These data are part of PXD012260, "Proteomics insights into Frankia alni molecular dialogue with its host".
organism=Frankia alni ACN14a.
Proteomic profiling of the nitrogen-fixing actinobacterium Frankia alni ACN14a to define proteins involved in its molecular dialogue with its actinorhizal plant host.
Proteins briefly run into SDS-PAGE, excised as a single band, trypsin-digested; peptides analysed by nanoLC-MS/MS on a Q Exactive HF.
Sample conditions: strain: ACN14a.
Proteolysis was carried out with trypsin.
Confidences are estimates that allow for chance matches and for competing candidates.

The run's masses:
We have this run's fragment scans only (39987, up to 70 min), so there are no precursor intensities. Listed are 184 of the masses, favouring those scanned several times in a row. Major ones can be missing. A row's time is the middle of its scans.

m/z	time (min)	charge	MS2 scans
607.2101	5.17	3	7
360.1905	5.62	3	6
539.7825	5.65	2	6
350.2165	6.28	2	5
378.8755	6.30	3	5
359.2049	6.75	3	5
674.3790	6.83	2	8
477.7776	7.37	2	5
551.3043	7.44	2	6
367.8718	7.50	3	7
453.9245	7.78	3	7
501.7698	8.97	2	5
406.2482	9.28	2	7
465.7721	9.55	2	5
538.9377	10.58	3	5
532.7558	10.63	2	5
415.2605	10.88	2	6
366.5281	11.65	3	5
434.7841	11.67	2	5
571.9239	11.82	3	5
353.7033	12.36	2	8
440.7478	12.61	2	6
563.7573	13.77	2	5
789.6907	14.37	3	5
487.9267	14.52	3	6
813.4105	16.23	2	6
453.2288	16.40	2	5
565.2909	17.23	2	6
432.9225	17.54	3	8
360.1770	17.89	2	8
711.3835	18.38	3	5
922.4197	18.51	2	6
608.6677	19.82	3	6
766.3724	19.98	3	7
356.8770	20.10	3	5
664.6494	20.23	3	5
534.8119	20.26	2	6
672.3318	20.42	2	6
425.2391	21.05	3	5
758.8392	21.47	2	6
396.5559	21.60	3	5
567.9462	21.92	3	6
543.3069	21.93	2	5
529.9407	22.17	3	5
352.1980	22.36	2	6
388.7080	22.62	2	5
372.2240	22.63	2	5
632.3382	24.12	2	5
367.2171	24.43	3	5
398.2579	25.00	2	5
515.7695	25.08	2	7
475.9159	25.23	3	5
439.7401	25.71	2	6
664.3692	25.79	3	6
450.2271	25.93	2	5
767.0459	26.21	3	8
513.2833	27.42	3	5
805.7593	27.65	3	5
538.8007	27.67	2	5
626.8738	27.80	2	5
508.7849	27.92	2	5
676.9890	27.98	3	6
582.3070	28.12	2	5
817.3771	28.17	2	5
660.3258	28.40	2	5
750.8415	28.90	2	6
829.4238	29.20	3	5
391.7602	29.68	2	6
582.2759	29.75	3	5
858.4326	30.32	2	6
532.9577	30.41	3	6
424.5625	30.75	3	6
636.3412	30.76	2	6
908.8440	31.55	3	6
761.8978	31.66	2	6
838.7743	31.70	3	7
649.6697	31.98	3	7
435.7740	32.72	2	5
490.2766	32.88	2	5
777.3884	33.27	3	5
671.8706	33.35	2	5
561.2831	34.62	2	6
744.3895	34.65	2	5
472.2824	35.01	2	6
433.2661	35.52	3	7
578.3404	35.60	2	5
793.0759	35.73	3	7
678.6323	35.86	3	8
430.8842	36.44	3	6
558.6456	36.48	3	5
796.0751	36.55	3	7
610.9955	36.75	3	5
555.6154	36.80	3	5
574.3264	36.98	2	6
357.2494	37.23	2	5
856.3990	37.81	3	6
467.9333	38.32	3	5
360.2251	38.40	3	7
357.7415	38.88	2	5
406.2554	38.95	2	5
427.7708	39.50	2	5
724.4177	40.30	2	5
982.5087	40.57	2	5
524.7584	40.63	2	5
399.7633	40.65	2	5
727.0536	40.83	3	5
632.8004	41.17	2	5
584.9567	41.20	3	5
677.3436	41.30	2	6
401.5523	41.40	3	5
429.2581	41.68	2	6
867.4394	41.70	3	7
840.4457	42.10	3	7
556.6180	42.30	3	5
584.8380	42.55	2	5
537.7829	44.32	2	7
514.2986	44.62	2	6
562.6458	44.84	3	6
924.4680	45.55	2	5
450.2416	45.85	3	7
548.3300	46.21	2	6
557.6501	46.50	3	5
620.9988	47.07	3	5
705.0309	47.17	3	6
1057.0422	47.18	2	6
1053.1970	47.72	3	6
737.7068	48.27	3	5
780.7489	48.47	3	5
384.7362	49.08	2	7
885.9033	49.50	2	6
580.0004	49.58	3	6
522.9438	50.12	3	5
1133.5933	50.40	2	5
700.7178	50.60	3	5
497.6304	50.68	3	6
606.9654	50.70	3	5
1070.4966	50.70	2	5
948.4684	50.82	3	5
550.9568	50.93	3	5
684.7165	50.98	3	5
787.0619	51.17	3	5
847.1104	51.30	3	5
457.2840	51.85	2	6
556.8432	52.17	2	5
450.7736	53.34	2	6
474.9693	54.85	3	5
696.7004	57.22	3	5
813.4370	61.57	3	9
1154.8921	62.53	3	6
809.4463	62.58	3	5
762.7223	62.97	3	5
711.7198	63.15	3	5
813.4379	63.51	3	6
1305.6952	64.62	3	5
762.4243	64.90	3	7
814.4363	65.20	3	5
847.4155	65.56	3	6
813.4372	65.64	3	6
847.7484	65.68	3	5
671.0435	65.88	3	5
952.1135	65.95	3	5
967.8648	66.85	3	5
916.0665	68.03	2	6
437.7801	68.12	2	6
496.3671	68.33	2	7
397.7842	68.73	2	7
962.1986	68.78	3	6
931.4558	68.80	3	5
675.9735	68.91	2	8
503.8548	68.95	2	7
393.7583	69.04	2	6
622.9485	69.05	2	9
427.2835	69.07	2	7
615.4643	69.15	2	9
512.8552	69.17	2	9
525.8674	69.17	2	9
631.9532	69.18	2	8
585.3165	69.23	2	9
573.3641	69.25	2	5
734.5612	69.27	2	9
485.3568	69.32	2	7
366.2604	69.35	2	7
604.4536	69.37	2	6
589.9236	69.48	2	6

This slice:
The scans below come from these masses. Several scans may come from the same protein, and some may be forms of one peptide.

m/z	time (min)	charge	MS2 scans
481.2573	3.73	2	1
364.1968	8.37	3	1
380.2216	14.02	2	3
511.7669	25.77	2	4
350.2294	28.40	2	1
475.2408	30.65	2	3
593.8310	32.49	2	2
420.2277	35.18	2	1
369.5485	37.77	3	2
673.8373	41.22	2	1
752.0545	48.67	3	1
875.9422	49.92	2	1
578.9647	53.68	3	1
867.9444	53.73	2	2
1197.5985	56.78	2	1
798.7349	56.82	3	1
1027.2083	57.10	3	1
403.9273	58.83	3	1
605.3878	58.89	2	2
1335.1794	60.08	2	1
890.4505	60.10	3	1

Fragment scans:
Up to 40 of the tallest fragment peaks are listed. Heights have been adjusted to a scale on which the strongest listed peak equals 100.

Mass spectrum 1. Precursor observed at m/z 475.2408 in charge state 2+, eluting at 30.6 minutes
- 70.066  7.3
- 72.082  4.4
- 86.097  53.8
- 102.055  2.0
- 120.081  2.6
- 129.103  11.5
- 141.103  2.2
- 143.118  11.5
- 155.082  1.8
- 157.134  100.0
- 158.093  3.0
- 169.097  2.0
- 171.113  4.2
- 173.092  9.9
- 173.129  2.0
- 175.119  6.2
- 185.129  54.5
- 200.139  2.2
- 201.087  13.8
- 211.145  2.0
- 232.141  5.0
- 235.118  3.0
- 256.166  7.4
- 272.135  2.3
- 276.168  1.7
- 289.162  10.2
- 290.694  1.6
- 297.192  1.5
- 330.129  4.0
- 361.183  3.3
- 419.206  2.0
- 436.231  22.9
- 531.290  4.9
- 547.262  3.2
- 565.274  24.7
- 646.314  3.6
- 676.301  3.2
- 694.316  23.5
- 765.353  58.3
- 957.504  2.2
Peptide: ALAEEFGGR, probability 0.99
Assignments:
ion	m/z
imm(L/I)	86.097
imm(E)	102.055
imm(F)	120.081
a2	157.134
y1-NH3	158.093
int AE-CO	173.092
y1	175.119
b2	185.129
int AE	201.087
y2	232.141
b3	256.166
y3-NH3	272.135
y3	289.162
int AEE	330.129
y4-NH3	419.206
y4	436.231
y5-H2O	547.262
y5	565.274
y6-H2O	676.301
y6	694.316
y7	765.353
Likely co-fragmented peptide: AVPAKPTLDGIEGR [z=3] - b2 171.113, y3 361.183, y5 531.290, y6 646.314, y9 957.504

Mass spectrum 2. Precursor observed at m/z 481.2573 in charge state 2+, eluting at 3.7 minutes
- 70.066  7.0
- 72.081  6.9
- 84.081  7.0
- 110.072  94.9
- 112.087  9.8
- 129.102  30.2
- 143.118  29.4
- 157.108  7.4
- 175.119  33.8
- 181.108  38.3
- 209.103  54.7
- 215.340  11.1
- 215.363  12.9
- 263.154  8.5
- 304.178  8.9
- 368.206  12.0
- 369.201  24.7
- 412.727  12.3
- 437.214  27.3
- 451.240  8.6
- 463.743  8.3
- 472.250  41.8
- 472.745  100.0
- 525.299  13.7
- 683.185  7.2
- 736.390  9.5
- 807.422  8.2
Peptide: HALDRHGR, probability 0.85; anything else, probability 0.15
Assignments:
ion	m/z
imm(H)	110.072
imm(R-NH3)	112.087
y1-H2O	157.108
y1	175.119
a2	181.108
b2	209.103
y4++	263.154
b3-H2O	304.178
y6-H2O++	368.206
y3	369.201
y7++	412.727
b4	437.214
p-H2O++	472.250
p-NH3++	472.745
y4	525.299
y6-NH3	736.390
y7-NH3	807.422

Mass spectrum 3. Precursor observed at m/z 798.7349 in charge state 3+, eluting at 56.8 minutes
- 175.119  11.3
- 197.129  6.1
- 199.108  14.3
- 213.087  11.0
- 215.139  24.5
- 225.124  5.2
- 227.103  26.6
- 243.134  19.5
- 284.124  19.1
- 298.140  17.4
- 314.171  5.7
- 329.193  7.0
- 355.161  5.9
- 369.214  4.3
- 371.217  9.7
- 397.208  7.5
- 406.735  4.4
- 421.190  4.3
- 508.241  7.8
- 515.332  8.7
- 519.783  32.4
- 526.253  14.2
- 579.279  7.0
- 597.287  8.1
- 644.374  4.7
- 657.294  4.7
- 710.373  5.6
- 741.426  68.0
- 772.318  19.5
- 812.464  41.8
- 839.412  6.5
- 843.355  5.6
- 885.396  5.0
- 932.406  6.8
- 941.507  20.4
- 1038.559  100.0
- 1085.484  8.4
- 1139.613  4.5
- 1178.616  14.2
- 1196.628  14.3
Peptide: ELAPDALEMDLGTPEAPEQLVR, probability 0.99
Assignments:
ion	m/z
y1	175.119
int TP	199.108
int PD	213.087
a2	215.139
b2-H2O	225.124
int PE	227.103
b2	243.134
int APD	284.124
int PEA	298.140
b3	314.171
int PEQ	355.161
int LGTP	369.214
y6++	371.217
int LAPD	397.208
y7++	406.735
b5-H2O	508.241
y4	515.332
y9++	519.783
b5	526.253
b6-H2O	579.279
b6	597.287
y5	644.374
int PDALEM	657.294
b7	710.373
y6	741.426
y7	812.464
b8	839.412
y8	941.507
y9	1038.559
b10	1085.484
y10	1139.613
y11-H2O	1178.616
y11	1196.628

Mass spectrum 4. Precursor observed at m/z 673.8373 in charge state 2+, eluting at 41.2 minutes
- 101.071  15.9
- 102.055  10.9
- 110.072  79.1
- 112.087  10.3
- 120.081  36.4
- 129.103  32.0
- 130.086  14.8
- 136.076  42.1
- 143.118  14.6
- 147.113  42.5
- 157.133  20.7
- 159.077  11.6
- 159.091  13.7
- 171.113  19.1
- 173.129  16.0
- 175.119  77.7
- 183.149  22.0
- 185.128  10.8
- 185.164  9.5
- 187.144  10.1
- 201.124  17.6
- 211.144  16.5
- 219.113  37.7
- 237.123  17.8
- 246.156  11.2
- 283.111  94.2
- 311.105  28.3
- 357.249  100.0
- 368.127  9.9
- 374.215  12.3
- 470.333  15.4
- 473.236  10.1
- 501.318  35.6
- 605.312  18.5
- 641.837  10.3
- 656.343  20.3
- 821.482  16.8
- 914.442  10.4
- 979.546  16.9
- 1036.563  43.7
Peptide: M[Oxidation]YGGTSTYLPIK, probability 0.99
Assignments:
ion	m/z
y1-H2O	129.103
y1-NH3	130.086
imm(Y)	136.076
y1	147.113
int GT	159.077
int LP-CO	183.149
int LP	211.144
a2	283.111
b2	311.105
y3	357.249
b3	368.127
y4	470.333
p-CH4SO++	641.837
y7	821.482
y9	979.546
y10	1036.563

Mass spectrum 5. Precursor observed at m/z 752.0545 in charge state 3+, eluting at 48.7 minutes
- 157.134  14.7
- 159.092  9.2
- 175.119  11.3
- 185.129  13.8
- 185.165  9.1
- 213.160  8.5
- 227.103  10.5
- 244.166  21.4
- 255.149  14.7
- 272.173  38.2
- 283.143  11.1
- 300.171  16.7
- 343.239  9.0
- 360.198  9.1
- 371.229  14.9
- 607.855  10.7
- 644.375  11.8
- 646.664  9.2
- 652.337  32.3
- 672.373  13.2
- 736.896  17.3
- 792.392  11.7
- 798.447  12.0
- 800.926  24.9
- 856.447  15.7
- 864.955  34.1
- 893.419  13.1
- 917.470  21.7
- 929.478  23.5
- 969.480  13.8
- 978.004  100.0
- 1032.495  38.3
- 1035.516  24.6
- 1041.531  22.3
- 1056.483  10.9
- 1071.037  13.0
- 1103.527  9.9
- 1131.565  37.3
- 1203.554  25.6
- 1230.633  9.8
Peptide: IADPEQQEEFLRPVIEGGAR, probability 0.99
Assignments:
ion	m/z
a2	157.134
y1	175.119
b2	185.129
int VI-CO	185.165
int VI	213.160
int PE	227.103
y4	360.198
y11++	607.855
y17+++	652.337
y12++	672.373
y13++	736.896
y8	798.447
y14++	800.926
y15-NH3++	856.447
y15++	864.955
y16++	929.478
y17++	978.004
y18++	1035.516
y19++	1071.037

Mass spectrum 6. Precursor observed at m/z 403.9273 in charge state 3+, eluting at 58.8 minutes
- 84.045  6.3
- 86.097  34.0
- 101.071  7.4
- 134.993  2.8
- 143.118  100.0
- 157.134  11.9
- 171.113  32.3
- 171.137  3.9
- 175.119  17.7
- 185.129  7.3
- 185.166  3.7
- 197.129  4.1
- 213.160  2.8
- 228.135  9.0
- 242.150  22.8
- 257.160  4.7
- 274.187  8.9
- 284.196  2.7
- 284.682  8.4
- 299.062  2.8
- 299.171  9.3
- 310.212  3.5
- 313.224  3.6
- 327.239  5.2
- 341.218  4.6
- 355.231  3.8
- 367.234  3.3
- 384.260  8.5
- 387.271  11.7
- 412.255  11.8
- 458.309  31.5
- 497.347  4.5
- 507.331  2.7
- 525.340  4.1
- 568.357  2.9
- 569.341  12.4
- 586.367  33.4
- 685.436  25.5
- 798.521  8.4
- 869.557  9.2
Peptide: GIGLAIVQALVR, probability 0.99
Assignments:
ion	m/z
imm(Q-NH3)	84.045
imm(L/I)	86.097
imm(Q)	101.071
a2	143.118
int LA-CO	157.134
b2	171.113
y1	175.119
int LA	185.129
int IV-CO	185.166
int IV	213.160
b3	228.135
int GLA	242.150
y2-NH3	257.160
y2	274.187
int IGL	284.196
int VQA	299.171
a4	313.224
b4	341.218
int IGLA	355.231
a5	384.260
y3	387.271
b5	412.255
y4	458.309
a6	497.347
b6-H2O	507.331
b6	525.340
y5-NH3	569.341
y5	586.367
y6	685.436
y7	798.521
y8	869.557

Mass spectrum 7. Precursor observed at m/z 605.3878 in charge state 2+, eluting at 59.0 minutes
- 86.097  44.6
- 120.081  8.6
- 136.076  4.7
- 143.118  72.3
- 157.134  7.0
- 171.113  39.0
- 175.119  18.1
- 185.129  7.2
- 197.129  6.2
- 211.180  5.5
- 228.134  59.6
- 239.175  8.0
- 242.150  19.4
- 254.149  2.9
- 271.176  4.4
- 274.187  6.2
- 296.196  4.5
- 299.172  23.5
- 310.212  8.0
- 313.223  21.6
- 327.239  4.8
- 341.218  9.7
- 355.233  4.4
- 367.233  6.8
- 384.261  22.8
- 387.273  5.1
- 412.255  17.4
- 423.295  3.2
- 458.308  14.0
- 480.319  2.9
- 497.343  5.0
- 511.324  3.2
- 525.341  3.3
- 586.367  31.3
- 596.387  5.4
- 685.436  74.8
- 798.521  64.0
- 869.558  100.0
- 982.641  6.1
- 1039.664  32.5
Same neutral mass as scan 6, in a different charge state and at about the same time. Recurring here: scan 6's y1, y2, y3, y4, y5, y6, y7 and y8.
Peptide: GIGLAIVQALVR, probability 0.99
Assignments:
ion	m/z
imm(L/I)	86.097
a2	143.118
int LA-CO	157.134
b2	171.113
y1	175.119
int LA	185.129
b3	228.134
int GLA	242.150
y2	274.187
int VQA	299.172
a4	313.223
b4	341.218
int IGLA	355.233
a5	384.261
y3	387.273
b5	412.255
y4	458.308
a6	497.343
b6	525.341
y5	586.367
p-H2O++	596.387
y6	685.436
y7	798.521
y8	869.558
y9	982.641
y10	1039.664

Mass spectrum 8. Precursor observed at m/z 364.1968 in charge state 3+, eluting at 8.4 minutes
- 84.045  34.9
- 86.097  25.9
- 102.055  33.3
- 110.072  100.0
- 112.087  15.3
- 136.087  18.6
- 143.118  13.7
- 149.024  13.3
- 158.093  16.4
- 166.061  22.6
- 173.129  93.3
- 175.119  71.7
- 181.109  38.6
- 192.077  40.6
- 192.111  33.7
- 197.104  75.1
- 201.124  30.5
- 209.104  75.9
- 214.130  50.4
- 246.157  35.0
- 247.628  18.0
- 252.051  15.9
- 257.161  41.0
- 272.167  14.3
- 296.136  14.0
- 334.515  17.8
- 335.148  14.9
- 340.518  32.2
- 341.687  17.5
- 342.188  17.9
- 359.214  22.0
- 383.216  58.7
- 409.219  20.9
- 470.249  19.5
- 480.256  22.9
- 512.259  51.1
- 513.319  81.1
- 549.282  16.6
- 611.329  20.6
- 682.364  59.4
Peptide: AHSIAVEHAR, probability 0.99
Assignments:
ion	m/z
imm(E-H2O)	84.045
imm(L/I)	86.097
imm(E)	102.055
imm(H)	110.072
imm(R-NH3)	112.087
y1-NH3	158.093
int SI-CO	173.129
y1	175.119
a2	181.109
y3++	192.111
int SI	201.124
b2	209.104
y2	246.157
y4-H2O++	247.628
b3	296.136
y9+++	340.518
y6++	341.687
y3	383.216
b4	409.219
b5	480.256
y4	512.259
y5	611.329
y6	682.364

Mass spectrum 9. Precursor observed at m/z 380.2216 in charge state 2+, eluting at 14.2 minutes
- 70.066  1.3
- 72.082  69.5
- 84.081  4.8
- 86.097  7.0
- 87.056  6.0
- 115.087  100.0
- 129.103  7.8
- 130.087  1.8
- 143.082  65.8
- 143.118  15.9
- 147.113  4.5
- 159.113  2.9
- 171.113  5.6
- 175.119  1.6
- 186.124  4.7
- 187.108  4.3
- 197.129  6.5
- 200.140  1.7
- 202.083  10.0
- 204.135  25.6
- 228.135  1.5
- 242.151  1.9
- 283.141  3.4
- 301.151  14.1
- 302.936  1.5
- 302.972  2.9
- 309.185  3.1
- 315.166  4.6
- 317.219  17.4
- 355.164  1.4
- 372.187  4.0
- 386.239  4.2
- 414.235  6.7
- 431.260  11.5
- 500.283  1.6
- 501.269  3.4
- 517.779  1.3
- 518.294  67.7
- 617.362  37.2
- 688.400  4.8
Peptide: AAVSNLGK, probability 0.99
Assignments:
ion	m/z
imm(V)	72.082
imm(K-NH3)	84.081
imm(L/I)	86.097
imm(N)	87.056
a2	115.087
y1-H2O	129.103
y1-NH3	130.087
b2	143.082
int AV-CO	143.118
y1	147.113
int AV	171.113
y2-H2O	186.124
y2-NH3	187.108
int NL-CO	200.140
int SN	202.083
y2	204.135
int NL	228.135
b3	242.151
int VSN-H2O	283.141
int VSN	301.151
y6++	309.185
int SNL	315.166
y3	317.219
int AVSN	372.187
y4-NH3	414.235
y4	431.260
y5-H2O	500.283
y5-NH3	501.269
y5	518.294
y6	617.362
y7	688.400

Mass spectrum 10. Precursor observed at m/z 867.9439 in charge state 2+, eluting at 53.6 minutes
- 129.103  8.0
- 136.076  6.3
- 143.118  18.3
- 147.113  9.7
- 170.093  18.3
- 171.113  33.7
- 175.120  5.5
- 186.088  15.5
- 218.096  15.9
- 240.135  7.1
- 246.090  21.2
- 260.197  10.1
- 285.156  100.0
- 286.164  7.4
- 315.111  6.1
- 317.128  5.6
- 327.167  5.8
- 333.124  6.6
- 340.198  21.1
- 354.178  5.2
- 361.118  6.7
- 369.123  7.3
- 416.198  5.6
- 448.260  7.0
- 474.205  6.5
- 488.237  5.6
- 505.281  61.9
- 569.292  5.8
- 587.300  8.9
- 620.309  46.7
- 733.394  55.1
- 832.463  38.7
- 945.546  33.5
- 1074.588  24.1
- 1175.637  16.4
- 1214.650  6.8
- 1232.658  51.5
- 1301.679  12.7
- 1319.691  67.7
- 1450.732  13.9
Peptide: VANMSGTELVIDGGMLK, probability 0.99
Assignments:
ion	m/z
y1-H2O	129.103
a2	143.118
y1	147.113
b2	171.113
int AN	186.088
int NM-CO	218.096
int NM	246.090
y2	260.197
b3	285.156
int NMS-H2O	315.111
int ANM	317.128
int NMS	333.124
int DGGM	361.118
b4	416.198
y4	448.260
y5	505.281
y6	620.309
y7	733.394
y8	832.463
y9	945.546
y10	1074.588
y11	1175.637
y12-H2O	1214.650
y12	1232.658
y13-H2O	1301.679
y13	1319.691
y14	1450.732

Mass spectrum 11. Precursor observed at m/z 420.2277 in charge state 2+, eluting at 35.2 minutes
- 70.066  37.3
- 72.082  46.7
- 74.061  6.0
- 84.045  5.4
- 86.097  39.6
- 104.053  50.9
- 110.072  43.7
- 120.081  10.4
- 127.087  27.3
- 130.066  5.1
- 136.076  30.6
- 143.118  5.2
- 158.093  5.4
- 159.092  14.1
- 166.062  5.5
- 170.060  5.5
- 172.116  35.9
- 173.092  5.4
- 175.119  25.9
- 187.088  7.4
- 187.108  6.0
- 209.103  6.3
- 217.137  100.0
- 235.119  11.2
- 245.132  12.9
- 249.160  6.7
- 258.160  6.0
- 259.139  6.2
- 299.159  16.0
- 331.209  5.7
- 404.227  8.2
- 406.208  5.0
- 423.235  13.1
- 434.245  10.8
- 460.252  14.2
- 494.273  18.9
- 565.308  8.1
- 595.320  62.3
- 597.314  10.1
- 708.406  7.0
Peptide: MLTAFTR, probability 0.99
Assignments:
ion	m/z
imm(T)	74.061
imm(L/I)	86.097
imm(M)	104.053
imm(F)	120.081
y1-NH3	158.093
int TA	173.092
y1	175.119
a2	217.137
b2	245.132
y2-NH3	259.139
y3-NH3	406.208
y3	423.235
y4	494.273
y5	595.320
y6	708.406

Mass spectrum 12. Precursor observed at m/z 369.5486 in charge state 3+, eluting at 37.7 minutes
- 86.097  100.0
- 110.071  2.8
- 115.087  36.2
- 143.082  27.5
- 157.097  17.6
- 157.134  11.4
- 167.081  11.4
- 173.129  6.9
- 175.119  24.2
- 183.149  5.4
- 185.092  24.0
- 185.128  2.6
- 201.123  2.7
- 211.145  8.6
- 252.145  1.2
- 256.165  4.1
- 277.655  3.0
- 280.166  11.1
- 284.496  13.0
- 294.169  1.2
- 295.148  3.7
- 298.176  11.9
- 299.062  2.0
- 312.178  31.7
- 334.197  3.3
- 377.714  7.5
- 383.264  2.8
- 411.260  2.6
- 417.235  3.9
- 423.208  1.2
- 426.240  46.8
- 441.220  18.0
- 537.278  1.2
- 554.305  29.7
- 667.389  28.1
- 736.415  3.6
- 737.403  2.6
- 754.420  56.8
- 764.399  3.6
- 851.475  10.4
Peptide: AALPSLLEHR, probability 0.99
Assignments:
ion	m/z
imm(L/I)	86.097
imm(H)	110.071
a2	115.087
b2	143.082
int PS-CO	157.097
int AL-CO	157.134
int PS-H2O	167.081
int SL-CO	173.129
y1	175.119
int LP-CO	183.149
int PS	185.092
int AL	185.128
int SL	201.123
int LP	211.145
b3	256.165
y4++	277.655
int LPS-H2O	280.166
y7+++	284.496
y2-H2O	294.169
y2-NH3	295.148
int LPS	298.176
y2	312.178
y5++	334.197
y6++	377.714
int LPSL	411.260
y7-H2O++	417.235
y3-H2O	423.208
y7++	426.240
y3	441.220
y4-NH3	537.278
y4	554.305
y5	667.389
y6-H2O	736.415
y6	754.420
y7	851.475

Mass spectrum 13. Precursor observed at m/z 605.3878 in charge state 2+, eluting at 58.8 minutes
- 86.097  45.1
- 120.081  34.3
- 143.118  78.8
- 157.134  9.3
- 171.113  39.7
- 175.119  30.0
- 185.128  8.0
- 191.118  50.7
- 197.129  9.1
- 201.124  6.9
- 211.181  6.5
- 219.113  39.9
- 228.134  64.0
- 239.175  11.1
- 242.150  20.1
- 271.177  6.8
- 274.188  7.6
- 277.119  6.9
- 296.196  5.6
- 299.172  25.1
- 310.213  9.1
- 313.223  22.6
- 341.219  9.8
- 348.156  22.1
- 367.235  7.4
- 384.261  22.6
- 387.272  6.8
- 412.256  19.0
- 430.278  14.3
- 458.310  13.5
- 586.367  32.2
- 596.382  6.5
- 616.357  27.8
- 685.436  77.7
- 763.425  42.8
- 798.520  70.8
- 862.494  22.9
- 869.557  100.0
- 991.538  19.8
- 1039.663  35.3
The same precursor as scan 7 and at about the same time. Recurring here: that scan's y2, y3, y4, y5, y6, y7, y8 and y10.
Peptide: GIGLAIVQALVR, probability 0.99
Assignments:
ion	m/z
imm(L/I)	86.097
a2	143.118
int LA-CO	157.134
b2	171.113
y1	175.119
int LA	185.128
b3	228.134
int GLA	242.150
y2	274.188
int VQA	299.172
a4	313.223
b4	341.219
a5	384.261
y3	387.272
b5	412.256
y4	458.310
y5	586.367
p-H2O++	596.382
y6	685.436
y7	798.520
y8	869.557
y10	1039.663
Likely co-fragmented peptide: AFEVFWAALR [z=2] - b2 219.113, b3 348.156, y4 430.278, y5 616.357, y6 763.425, y7 862.494, y8 991.538

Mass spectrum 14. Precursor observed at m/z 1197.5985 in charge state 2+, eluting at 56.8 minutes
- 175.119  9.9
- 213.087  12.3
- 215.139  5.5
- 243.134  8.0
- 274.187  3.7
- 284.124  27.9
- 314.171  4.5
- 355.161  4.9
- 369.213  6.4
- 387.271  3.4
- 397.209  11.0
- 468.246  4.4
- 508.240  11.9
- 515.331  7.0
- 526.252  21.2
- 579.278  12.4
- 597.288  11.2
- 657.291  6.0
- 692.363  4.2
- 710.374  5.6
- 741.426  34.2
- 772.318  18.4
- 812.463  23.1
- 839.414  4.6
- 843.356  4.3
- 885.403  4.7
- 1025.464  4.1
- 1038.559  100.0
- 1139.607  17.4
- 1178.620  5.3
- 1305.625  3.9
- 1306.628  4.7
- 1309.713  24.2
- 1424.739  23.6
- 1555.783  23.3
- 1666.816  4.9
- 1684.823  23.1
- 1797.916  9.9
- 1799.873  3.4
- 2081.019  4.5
Same neutral mass as scan 3, in a different charge state and at about the same time. Shared peaks include scan 3's b7, b8, y1, y4, y6, y7, y9 and y10.
Peptide: ELAPDALEMDLGTPEAPEQLVR, probability 0.99
Assignments:
ion	m/z
y1	175.119
int PD	213.087
a2	215.139
b2	243.134
y2	274.187
int APD	284.124
b3	314.171
int PEQ	355.161
int LGTP	369.213
y3	387.271
int LAPD	397.209
int PEQL	468.246
b5-H2O	508.240
y4	515.331
b5	526.252
b6-H2O	579.278
b6	597.288
int PDALEM	657.291
b7-H2O	692.363
b7	710.374
y6	741.426
y7	812.463
b8	839.414
y9	1038.559
y10	1139.607
y11-H2O	1178.620
y12	1309.713
y13	1424.739
y14	1555.783
y15-H2O	1666.816
y15	1684.823
y16	1797.916
y19	2081.019

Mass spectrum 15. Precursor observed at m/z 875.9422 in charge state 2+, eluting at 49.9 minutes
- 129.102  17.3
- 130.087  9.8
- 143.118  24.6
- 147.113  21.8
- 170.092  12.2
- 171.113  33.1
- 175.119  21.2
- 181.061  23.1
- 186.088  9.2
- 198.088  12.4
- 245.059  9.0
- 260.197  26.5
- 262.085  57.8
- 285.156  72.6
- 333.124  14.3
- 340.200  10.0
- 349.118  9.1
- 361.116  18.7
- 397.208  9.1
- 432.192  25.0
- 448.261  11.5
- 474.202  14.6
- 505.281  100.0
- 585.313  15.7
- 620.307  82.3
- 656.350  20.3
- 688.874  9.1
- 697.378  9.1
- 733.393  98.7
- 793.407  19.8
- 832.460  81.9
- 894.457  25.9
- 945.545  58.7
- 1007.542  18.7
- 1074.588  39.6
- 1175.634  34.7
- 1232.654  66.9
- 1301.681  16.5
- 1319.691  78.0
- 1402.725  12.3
Against scan 10, the neutral mass is about 16.00 Da heavier. The peaks in common include scan 10's y6, y7, y8, y9, y10, y11, y12 and y13. Shifted by that mass: that scan's b4 to 432.192.
Peptide: VANM[Oxidation]SGTELVIDGGMLK, probability 0.99
Assignments:
ion	m/z
y1-H2O	129.102
y1-NH3	130.087
a2	143.118
y1	147.113
b2	171.113
int AN	186.088
y2	260.197
int NM[Oxidation]	262.085
b3	285.156
int ANM[Oxidation]	333.124
int NM[Oxidation]S	349.118
int DGGM	361.116
b4	432.192
y4	448.261
y5	505.281
y6	620.307
y7	733.393
y8	832.460
y9	945.545
y10	1074.588
y11	1175.634
y12	1232.654
y13-H2O	1301.681
y13	1319.691
y14-CH4SO	1402.725
Likely co-fragmented peptide: VRPAGPVGGTATVTELLLTHAAGNPAR [z=3] - y1 175.119, y6 585.313, y7 656.350, y8 793.407, y9 894.457, y10 1007.542

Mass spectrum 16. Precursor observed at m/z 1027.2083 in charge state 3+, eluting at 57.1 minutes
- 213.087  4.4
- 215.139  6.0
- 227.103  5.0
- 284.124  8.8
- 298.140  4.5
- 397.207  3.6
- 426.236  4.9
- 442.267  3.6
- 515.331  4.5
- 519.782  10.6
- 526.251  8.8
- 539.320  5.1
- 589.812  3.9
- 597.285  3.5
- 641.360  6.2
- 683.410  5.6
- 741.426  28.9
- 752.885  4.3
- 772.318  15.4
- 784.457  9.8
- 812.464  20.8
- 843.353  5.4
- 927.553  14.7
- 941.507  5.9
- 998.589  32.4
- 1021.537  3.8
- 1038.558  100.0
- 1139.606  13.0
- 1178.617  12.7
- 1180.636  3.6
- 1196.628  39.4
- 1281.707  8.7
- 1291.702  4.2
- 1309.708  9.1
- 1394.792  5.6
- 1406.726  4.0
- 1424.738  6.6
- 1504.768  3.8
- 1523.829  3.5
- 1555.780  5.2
Peptide: TITGALKELAPDALEMDLGTPEAPEQLVR as its M+1 isotope, probability 0.99
Assignments:
ion	m/z
int PD	213.087
b2	215.139
int PE	227.103
int APD	284.124
int PEA	298.140
int LAPD	397.207
b5-H2O	426.236
int ALKE	442.267
y4	515.331
y9++	519.782
int PDALE	526.251
b6-H2O	539.320
y11-H2O++	589.812
b13++	641.360
y6	741.426
y7	812.464
b9	927.553
y8	941.507
b10	998.589
y9-NH3	1021.537
y9	1038.558
y10	1139.606
y11-H2O	1178.617
y11	1196.628
b13	1281.707
y12-H2O	1291.702
y12	1309.708
b14	1394.792
y13-H2O	1406.726
y13	1424.738
b15	1523.829
y14	1555.780

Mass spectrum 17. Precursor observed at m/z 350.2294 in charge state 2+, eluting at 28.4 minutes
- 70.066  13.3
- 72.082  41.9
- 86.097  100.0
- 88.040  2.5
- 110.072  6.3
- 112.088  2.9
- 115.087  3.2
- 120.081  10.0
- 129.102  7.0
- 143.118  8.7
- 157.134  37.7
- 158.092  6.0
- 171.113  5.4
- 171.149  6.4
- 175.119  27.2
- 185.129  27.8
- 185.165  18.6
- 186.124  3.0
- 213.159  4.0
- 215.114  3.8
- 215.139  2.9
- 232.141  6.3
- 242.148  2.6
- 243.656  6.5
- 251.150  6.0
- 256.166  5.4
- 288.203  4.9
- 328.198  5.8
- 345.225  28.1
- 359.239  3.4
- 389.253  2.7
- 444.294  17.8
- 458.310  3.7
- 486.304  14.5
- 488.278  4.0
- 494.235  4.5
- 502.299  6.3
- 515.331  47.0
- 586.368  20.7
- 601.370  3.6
Peptide: LAAVLGR, probability 0.90
Assignments:
ion	m/z
imm(V)	72.082
imm(L/I)	86.097
imm(R-NH3)	112.088
int AV-CO	143.118
a2	157.134
y1-NH3	158.092
int AV	171.113
y1	175.119
b2	185.129
int VL-CO	185.165
int VL	213.159
y2-NH3	215.114
y2	232.141
int AAV	242.148
b3	256.166
y3-NH3	328.198
y3	345.225
y4	444.294
y5	515.331
y6	586.368

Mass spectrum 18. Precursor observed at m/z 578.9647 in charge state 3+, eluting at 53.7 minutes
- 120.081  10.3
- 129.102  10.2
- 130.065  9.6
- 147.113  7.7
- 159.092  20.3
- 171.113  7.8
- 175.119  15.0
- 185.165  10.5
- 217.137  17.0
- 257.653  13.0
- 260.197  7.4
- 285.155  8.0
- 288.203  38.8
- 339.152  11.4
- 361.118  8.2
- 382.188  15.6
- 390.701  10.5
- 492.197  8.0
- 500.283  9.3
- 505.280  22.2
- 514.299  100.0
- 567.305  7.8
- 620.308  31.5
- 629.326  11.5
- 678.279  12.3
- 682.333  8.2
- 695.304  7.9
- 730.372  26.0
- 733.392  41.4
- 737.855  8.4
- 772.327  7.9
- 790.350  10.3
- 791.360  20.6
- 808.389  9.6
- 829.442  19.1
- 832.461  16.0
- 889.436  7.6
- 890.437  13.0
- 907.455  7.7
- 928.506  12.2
The same neutral mass as scan 10, in a different charge state and at about the same time. Shared peaks include that scan's b2, b3, y1, y2, y5, y6, y7 and y8.
Peptide: VANMSGTELVIDGGMLK, probability 0.99
Assignments:
ion	m/z
y1-H2O	129.102
y1	147.113
b2	171.113
y2	260.197
b3	285.155
int DGGM	361.118
y5	505.280
y6	620.308
y7	733.392
b8-H2O	772.327
y8	832.461

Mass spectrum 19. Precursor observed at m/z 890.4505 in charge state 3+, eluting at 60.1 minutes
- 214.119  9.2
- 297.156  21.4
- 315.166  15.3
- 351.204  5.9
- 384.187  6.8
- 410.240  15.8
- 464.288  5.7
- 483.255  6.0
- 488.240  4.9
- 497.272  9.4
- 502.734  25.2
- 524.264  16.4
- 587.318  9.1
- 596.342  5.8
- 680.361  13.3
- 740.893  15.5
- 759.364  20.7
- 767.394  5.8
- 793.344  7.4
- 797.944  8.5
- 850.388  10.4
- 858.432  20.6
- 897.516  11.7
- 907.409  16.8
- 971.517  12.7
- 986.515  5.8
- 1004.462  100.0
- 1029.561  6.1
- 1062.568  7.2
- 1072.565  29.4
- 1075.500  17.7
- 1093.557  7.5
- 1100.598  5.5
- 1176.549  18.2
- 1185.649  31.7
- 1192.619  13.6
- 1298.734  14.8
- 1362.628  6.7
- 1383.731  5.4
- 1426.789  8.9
Peptide: VNTISPGPVLTDLWTAPGGPGDMFAR, probability 0.90
Assignments:
ion	m/z
b2	214.119
b3-H2O	297.156
b3	315.166
int PGPV	351.204
b4-H2O	410.240
int PGPVL	464.288
b5-H2O	497.272
y10++	502.734
y4	524.264
y8	850.388
y9	907.409
y10	1004.462
y11	1075.500
y12	1176.549
y13	1362.628

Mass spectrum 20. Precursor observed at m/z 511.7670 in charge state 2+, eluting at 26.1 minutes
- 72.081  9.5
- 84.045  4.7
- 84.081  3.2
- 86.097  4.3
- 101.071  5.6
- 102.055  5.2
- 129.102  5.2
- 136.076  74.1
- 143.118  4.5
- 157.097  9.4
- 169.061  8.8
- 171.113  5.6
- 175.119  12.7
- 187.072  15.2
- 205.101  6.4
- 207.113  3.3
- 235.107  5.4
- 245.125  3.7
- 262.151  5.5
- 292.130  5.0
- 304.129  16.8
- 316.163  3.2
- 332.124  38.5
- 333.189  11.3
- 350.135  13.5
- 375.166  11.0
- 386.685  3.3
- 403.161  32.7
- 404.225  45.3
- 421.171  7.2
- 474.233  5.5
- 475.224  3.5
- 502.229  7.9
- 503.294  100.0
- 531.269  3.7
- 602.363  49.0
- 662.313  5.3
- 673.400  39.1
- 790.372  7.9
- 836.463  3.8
Peptide: EGYAVVAASR, probability 0.99
Assignments:
ion	m/z
imm(V)	72.081
imm(E-H2O)	84.045
a1	102.055
imm(Y)	136.076
int AV-CO	143.118
b2-H2O	169.061
int AV	171.113
y1	175.119
b2	187.072
int YA-CO	207.113
int YA	235.107
y2-NH3	245.125
y2	262.151
int GYA	292.130
y3-NH3	316.163
b3-H2O	332.124
y3	333.189
b3	350.135
b4-H2O	403.161
y4	404.225
b4	421.171
b5-H2O	502.229
y5	503.294
y6	602.363
y7	673.400
y8	836.463

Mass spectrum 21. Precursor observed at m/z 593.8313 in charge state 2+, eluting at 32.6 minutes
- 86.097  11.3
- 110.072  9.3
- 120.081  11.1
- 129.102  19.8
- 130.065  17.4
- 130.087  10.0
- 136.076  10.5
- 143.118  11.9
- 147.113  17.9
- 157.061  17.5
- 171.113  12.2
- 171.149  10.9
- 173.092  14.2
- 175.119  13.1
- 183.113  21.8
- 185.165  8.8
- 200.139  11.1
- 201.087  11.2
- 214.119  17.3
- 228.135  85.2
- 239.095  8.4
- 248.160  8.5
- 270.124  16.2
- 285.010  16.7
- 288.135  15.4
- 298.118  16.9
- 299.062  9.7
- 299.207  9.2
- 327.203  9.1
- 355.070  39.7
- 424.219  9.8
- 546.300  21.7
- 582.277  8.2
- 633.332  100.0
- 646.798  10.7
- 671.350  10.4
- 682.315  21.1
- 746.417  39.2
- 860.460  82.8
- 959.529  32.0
Peptide: GAVVNISSVNAR, probability 0.99
Assignments:
ion	m/z
imm(L/I)	86.097
int AV-CO	143.118
int AV	171.113
y1	175.119
a3	200.139
int VN	214.119
b3	228.135
a4	299.207
b4	327.203
b5-NH3	424.219
y5	546.300
y6	633.332
y7	746.417
y8	860.460
y9	959.529

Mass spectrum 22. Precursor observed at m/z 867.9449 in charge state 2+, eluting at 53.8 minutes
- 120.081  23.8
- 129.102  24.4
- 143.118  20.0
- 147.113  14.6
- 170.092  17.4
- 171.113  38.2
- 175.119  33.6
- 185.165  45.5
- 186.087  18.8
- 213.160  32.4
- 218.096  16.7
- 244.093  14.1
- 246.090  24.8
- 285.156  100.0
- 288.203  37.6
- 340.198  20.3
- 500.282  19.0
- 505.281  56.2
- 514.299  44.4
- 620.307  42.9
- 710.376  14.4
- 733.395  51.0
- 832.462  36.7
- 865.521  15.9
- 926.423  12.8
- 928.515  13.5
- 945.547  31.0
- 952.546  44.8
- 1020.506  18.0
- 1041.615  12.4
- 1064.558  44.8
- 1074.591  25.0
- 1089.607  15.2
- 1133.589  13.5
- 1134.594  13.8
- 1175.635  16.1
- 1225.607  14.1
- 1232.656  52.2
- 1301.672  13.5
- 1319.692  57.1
Same precursor as scan 10 and at about the same time. Shared peaks include scan 10's y6, y7, y8, y9, y10, y11, y12 and y13.
Peptide: VANMSGTELVIDGGMLK, probability 0.99
Assignments:
ion	m/z
y1-H2O	129.102
a2	143.118
y1	147.113
b2	171.113
int LV-CO	185.165
int AN	186.087
int LV	213.160
int NM-CO	218.096
int NM	246.090
b3	285.156
y5	505.281
y6	620.307
y7	733.395
y8	832.462
y9-NH3	928.515
y9	945.547
y10	1074.591
y11	1175.635
y12	1232.656
y13-H2O	1301.672
y13	1319.692

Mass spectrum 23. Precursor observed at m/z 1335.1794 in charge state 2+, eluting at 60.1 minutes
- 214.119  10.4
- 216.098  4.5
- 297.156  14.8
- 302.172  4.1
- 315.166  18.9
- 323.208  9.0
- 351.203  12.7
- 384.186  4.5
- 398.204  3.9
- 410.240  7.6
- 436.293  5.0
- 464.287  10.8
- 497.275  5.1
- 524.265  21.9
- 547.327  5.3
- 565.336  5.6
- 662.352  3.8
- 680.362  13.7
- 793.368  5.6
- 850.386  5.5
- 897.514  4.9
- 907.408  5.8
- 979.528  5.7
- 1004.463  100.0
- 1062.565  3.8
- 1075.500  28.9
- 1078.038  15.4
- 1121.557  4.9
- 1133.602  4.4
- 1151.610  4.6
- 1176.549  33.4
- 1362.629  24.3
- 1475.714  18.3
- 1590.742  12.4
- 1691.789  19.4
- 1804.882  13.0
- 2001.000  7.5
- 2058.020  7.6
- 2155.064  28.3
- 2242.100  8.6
The same neutral mass as scan 19, at another charge and at about the same time. The peaks in common include scan 19's b3, y4, y8, y9, y10, y11, y12 and y13.
Peptide: VNTISPGPVLTDLWTAPGGPGDMFAR, probability 0.99
Assignments:
ion	m/z
b2	214.119
int NT	216.098
b3-H2O	297.156
int TIS	302.172
b3	315.166
int PGPV	351.203
b4-H2O	410.240
int PGPVL	464.287
b5-H2O	497.275
y4	524.265
int PGPVLT	565.336
y7	793.368
y8	850.386
y9	907.408
y10	1004.463
y11	1075.500
y21++	1078.038
y22++	1121.557
y12	1176.549
y13	1362.629
y14	1475.714
y15	1590.742
y16	1691.789
y17	1804.882
y19	2001.000
y20	2058.020
y21	2155.064
y22	2242.100

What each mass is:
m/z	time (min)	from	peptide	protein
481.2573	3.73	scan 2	HALDRHGR	Oxidoreductase short-chain type dehydrogenase/reductase (Q0RGW1)
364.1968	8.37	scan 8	AHSIAVEHAR	Medium-chain Acyl-CoA dehydrogenase (Q0RGH7)
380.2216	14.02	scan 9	AAVSNLGK	Oxidoreductase short-chain type dehydrogenase/reductase (Q0RGW1)
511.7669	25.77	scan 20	EGYAVVAASR	Oxidoreductase short-chain type dehydrogenase/reductase (Q0RGW1)
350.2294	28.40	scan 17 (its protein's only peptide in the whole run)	LAAVLGR	LuxR-family transcriptional regulator (Q0RGK8) (rests on one peptide)
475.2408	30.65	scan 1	ALAEEFGGR	Oxidoreductase short-chain type dehydrogenase/reductase (Q0RGW1)
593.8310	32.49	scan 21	GAVVNISSVNAR	Oxidoreductase short-chain type dehydrogenase/reductase (Q0RGW1)
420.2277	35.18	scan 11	MLTAFTR	secY
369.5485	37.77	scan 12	AALPSLLEHR	Oxidoreductase short-chain type dehydrogenase/reductase (Q0RGW1)
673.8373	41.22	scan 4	M[Oxidation]YGGTSTYLPIK	secY
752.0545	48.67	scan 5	IADPEQQEEFLRPVIEGGAR	Medium-chain Acyl-CoA dehydrogenase (Q0RGH7)
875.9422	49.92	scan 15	VANM[Oxidation]SGTELVIDGGMLK	Oxidoreductase short-chain type dehydrogenase/reductase (Q0RGW1)
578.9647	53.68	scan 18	VANMSGTELVIDGGMLK	Oxidoreductase short-chain type dehydrogenase/reductase (Q0RGW1)
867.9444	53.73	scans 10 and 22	VANMSGTELVIDGGMLK	Oxidoreductase short-chain type dehydrogenase/reductase (Q0RGW1)
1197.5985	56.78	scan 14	ELAPDALEMDLGTPEAPEQLVR	Oxidoreductase short-chain type dehydrogenase/reductase (Q0RGW1)
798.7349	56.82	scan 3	ELAPDALEMDLGTPEAPEQLVR	Oxidoreductase short-chain type dehydrogenase/reductase (Q0RGW1)
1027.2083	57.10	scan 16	TITGALKELAPDALEMDLGTPEAPEQLVR as its M+1 isotope	Oxidoreductase short-chain type dehydrogenase/reductase (Q0RGW1)
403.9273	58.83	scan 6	GIGLAIVQALVR	Oxidoreductase short-chain type dehydrogenase/reductase (Q0RGW1)
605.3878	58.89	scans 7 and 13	GIGLAIVQALVR	Oxidoreductase short-chain type dehydrogenase/reductase (Q0RGW1)
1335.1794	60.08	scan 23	VNTISPGPVLTDLWTAPGGPGDMFAR	Oxidoreductase short-chain type dehydrogenase/reductase (Q0RGW1)
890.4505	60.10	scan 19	VNTISPGPVLTDLWTAPGGPGDMFAR	Oxidoreductase short-chain type dehydrogenase/reductase (Q0RGW1)

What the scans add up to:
- Scans 1, 2, 3, 6, 7, 9, 10, 12, 13, 14, 15, 16, 18, 19, 20, 21, 22 and 23: 11 peptides of Oxidoreductase short-chain type dehydrogenase/reductase (FRAAL4633, Q0RGW1). These scans cover residues 7-65, 108-129, 143-159, 163-188 and 230-246 of its 248 residues.
- Scans 4 and 11: 2 peptides of Protein translocase subunit SecY (secY, Q0RRQ1). These scans cover residues 1-7 and 254-265 of its 430 residues.
- Scans 5 and 8: 2 peptides of Medium-chain Acyl-CoA dehydrogenase (FRAAL4769, Q0RGH7). These scans cover residues 108-127 and 267-276 of its 409 residues.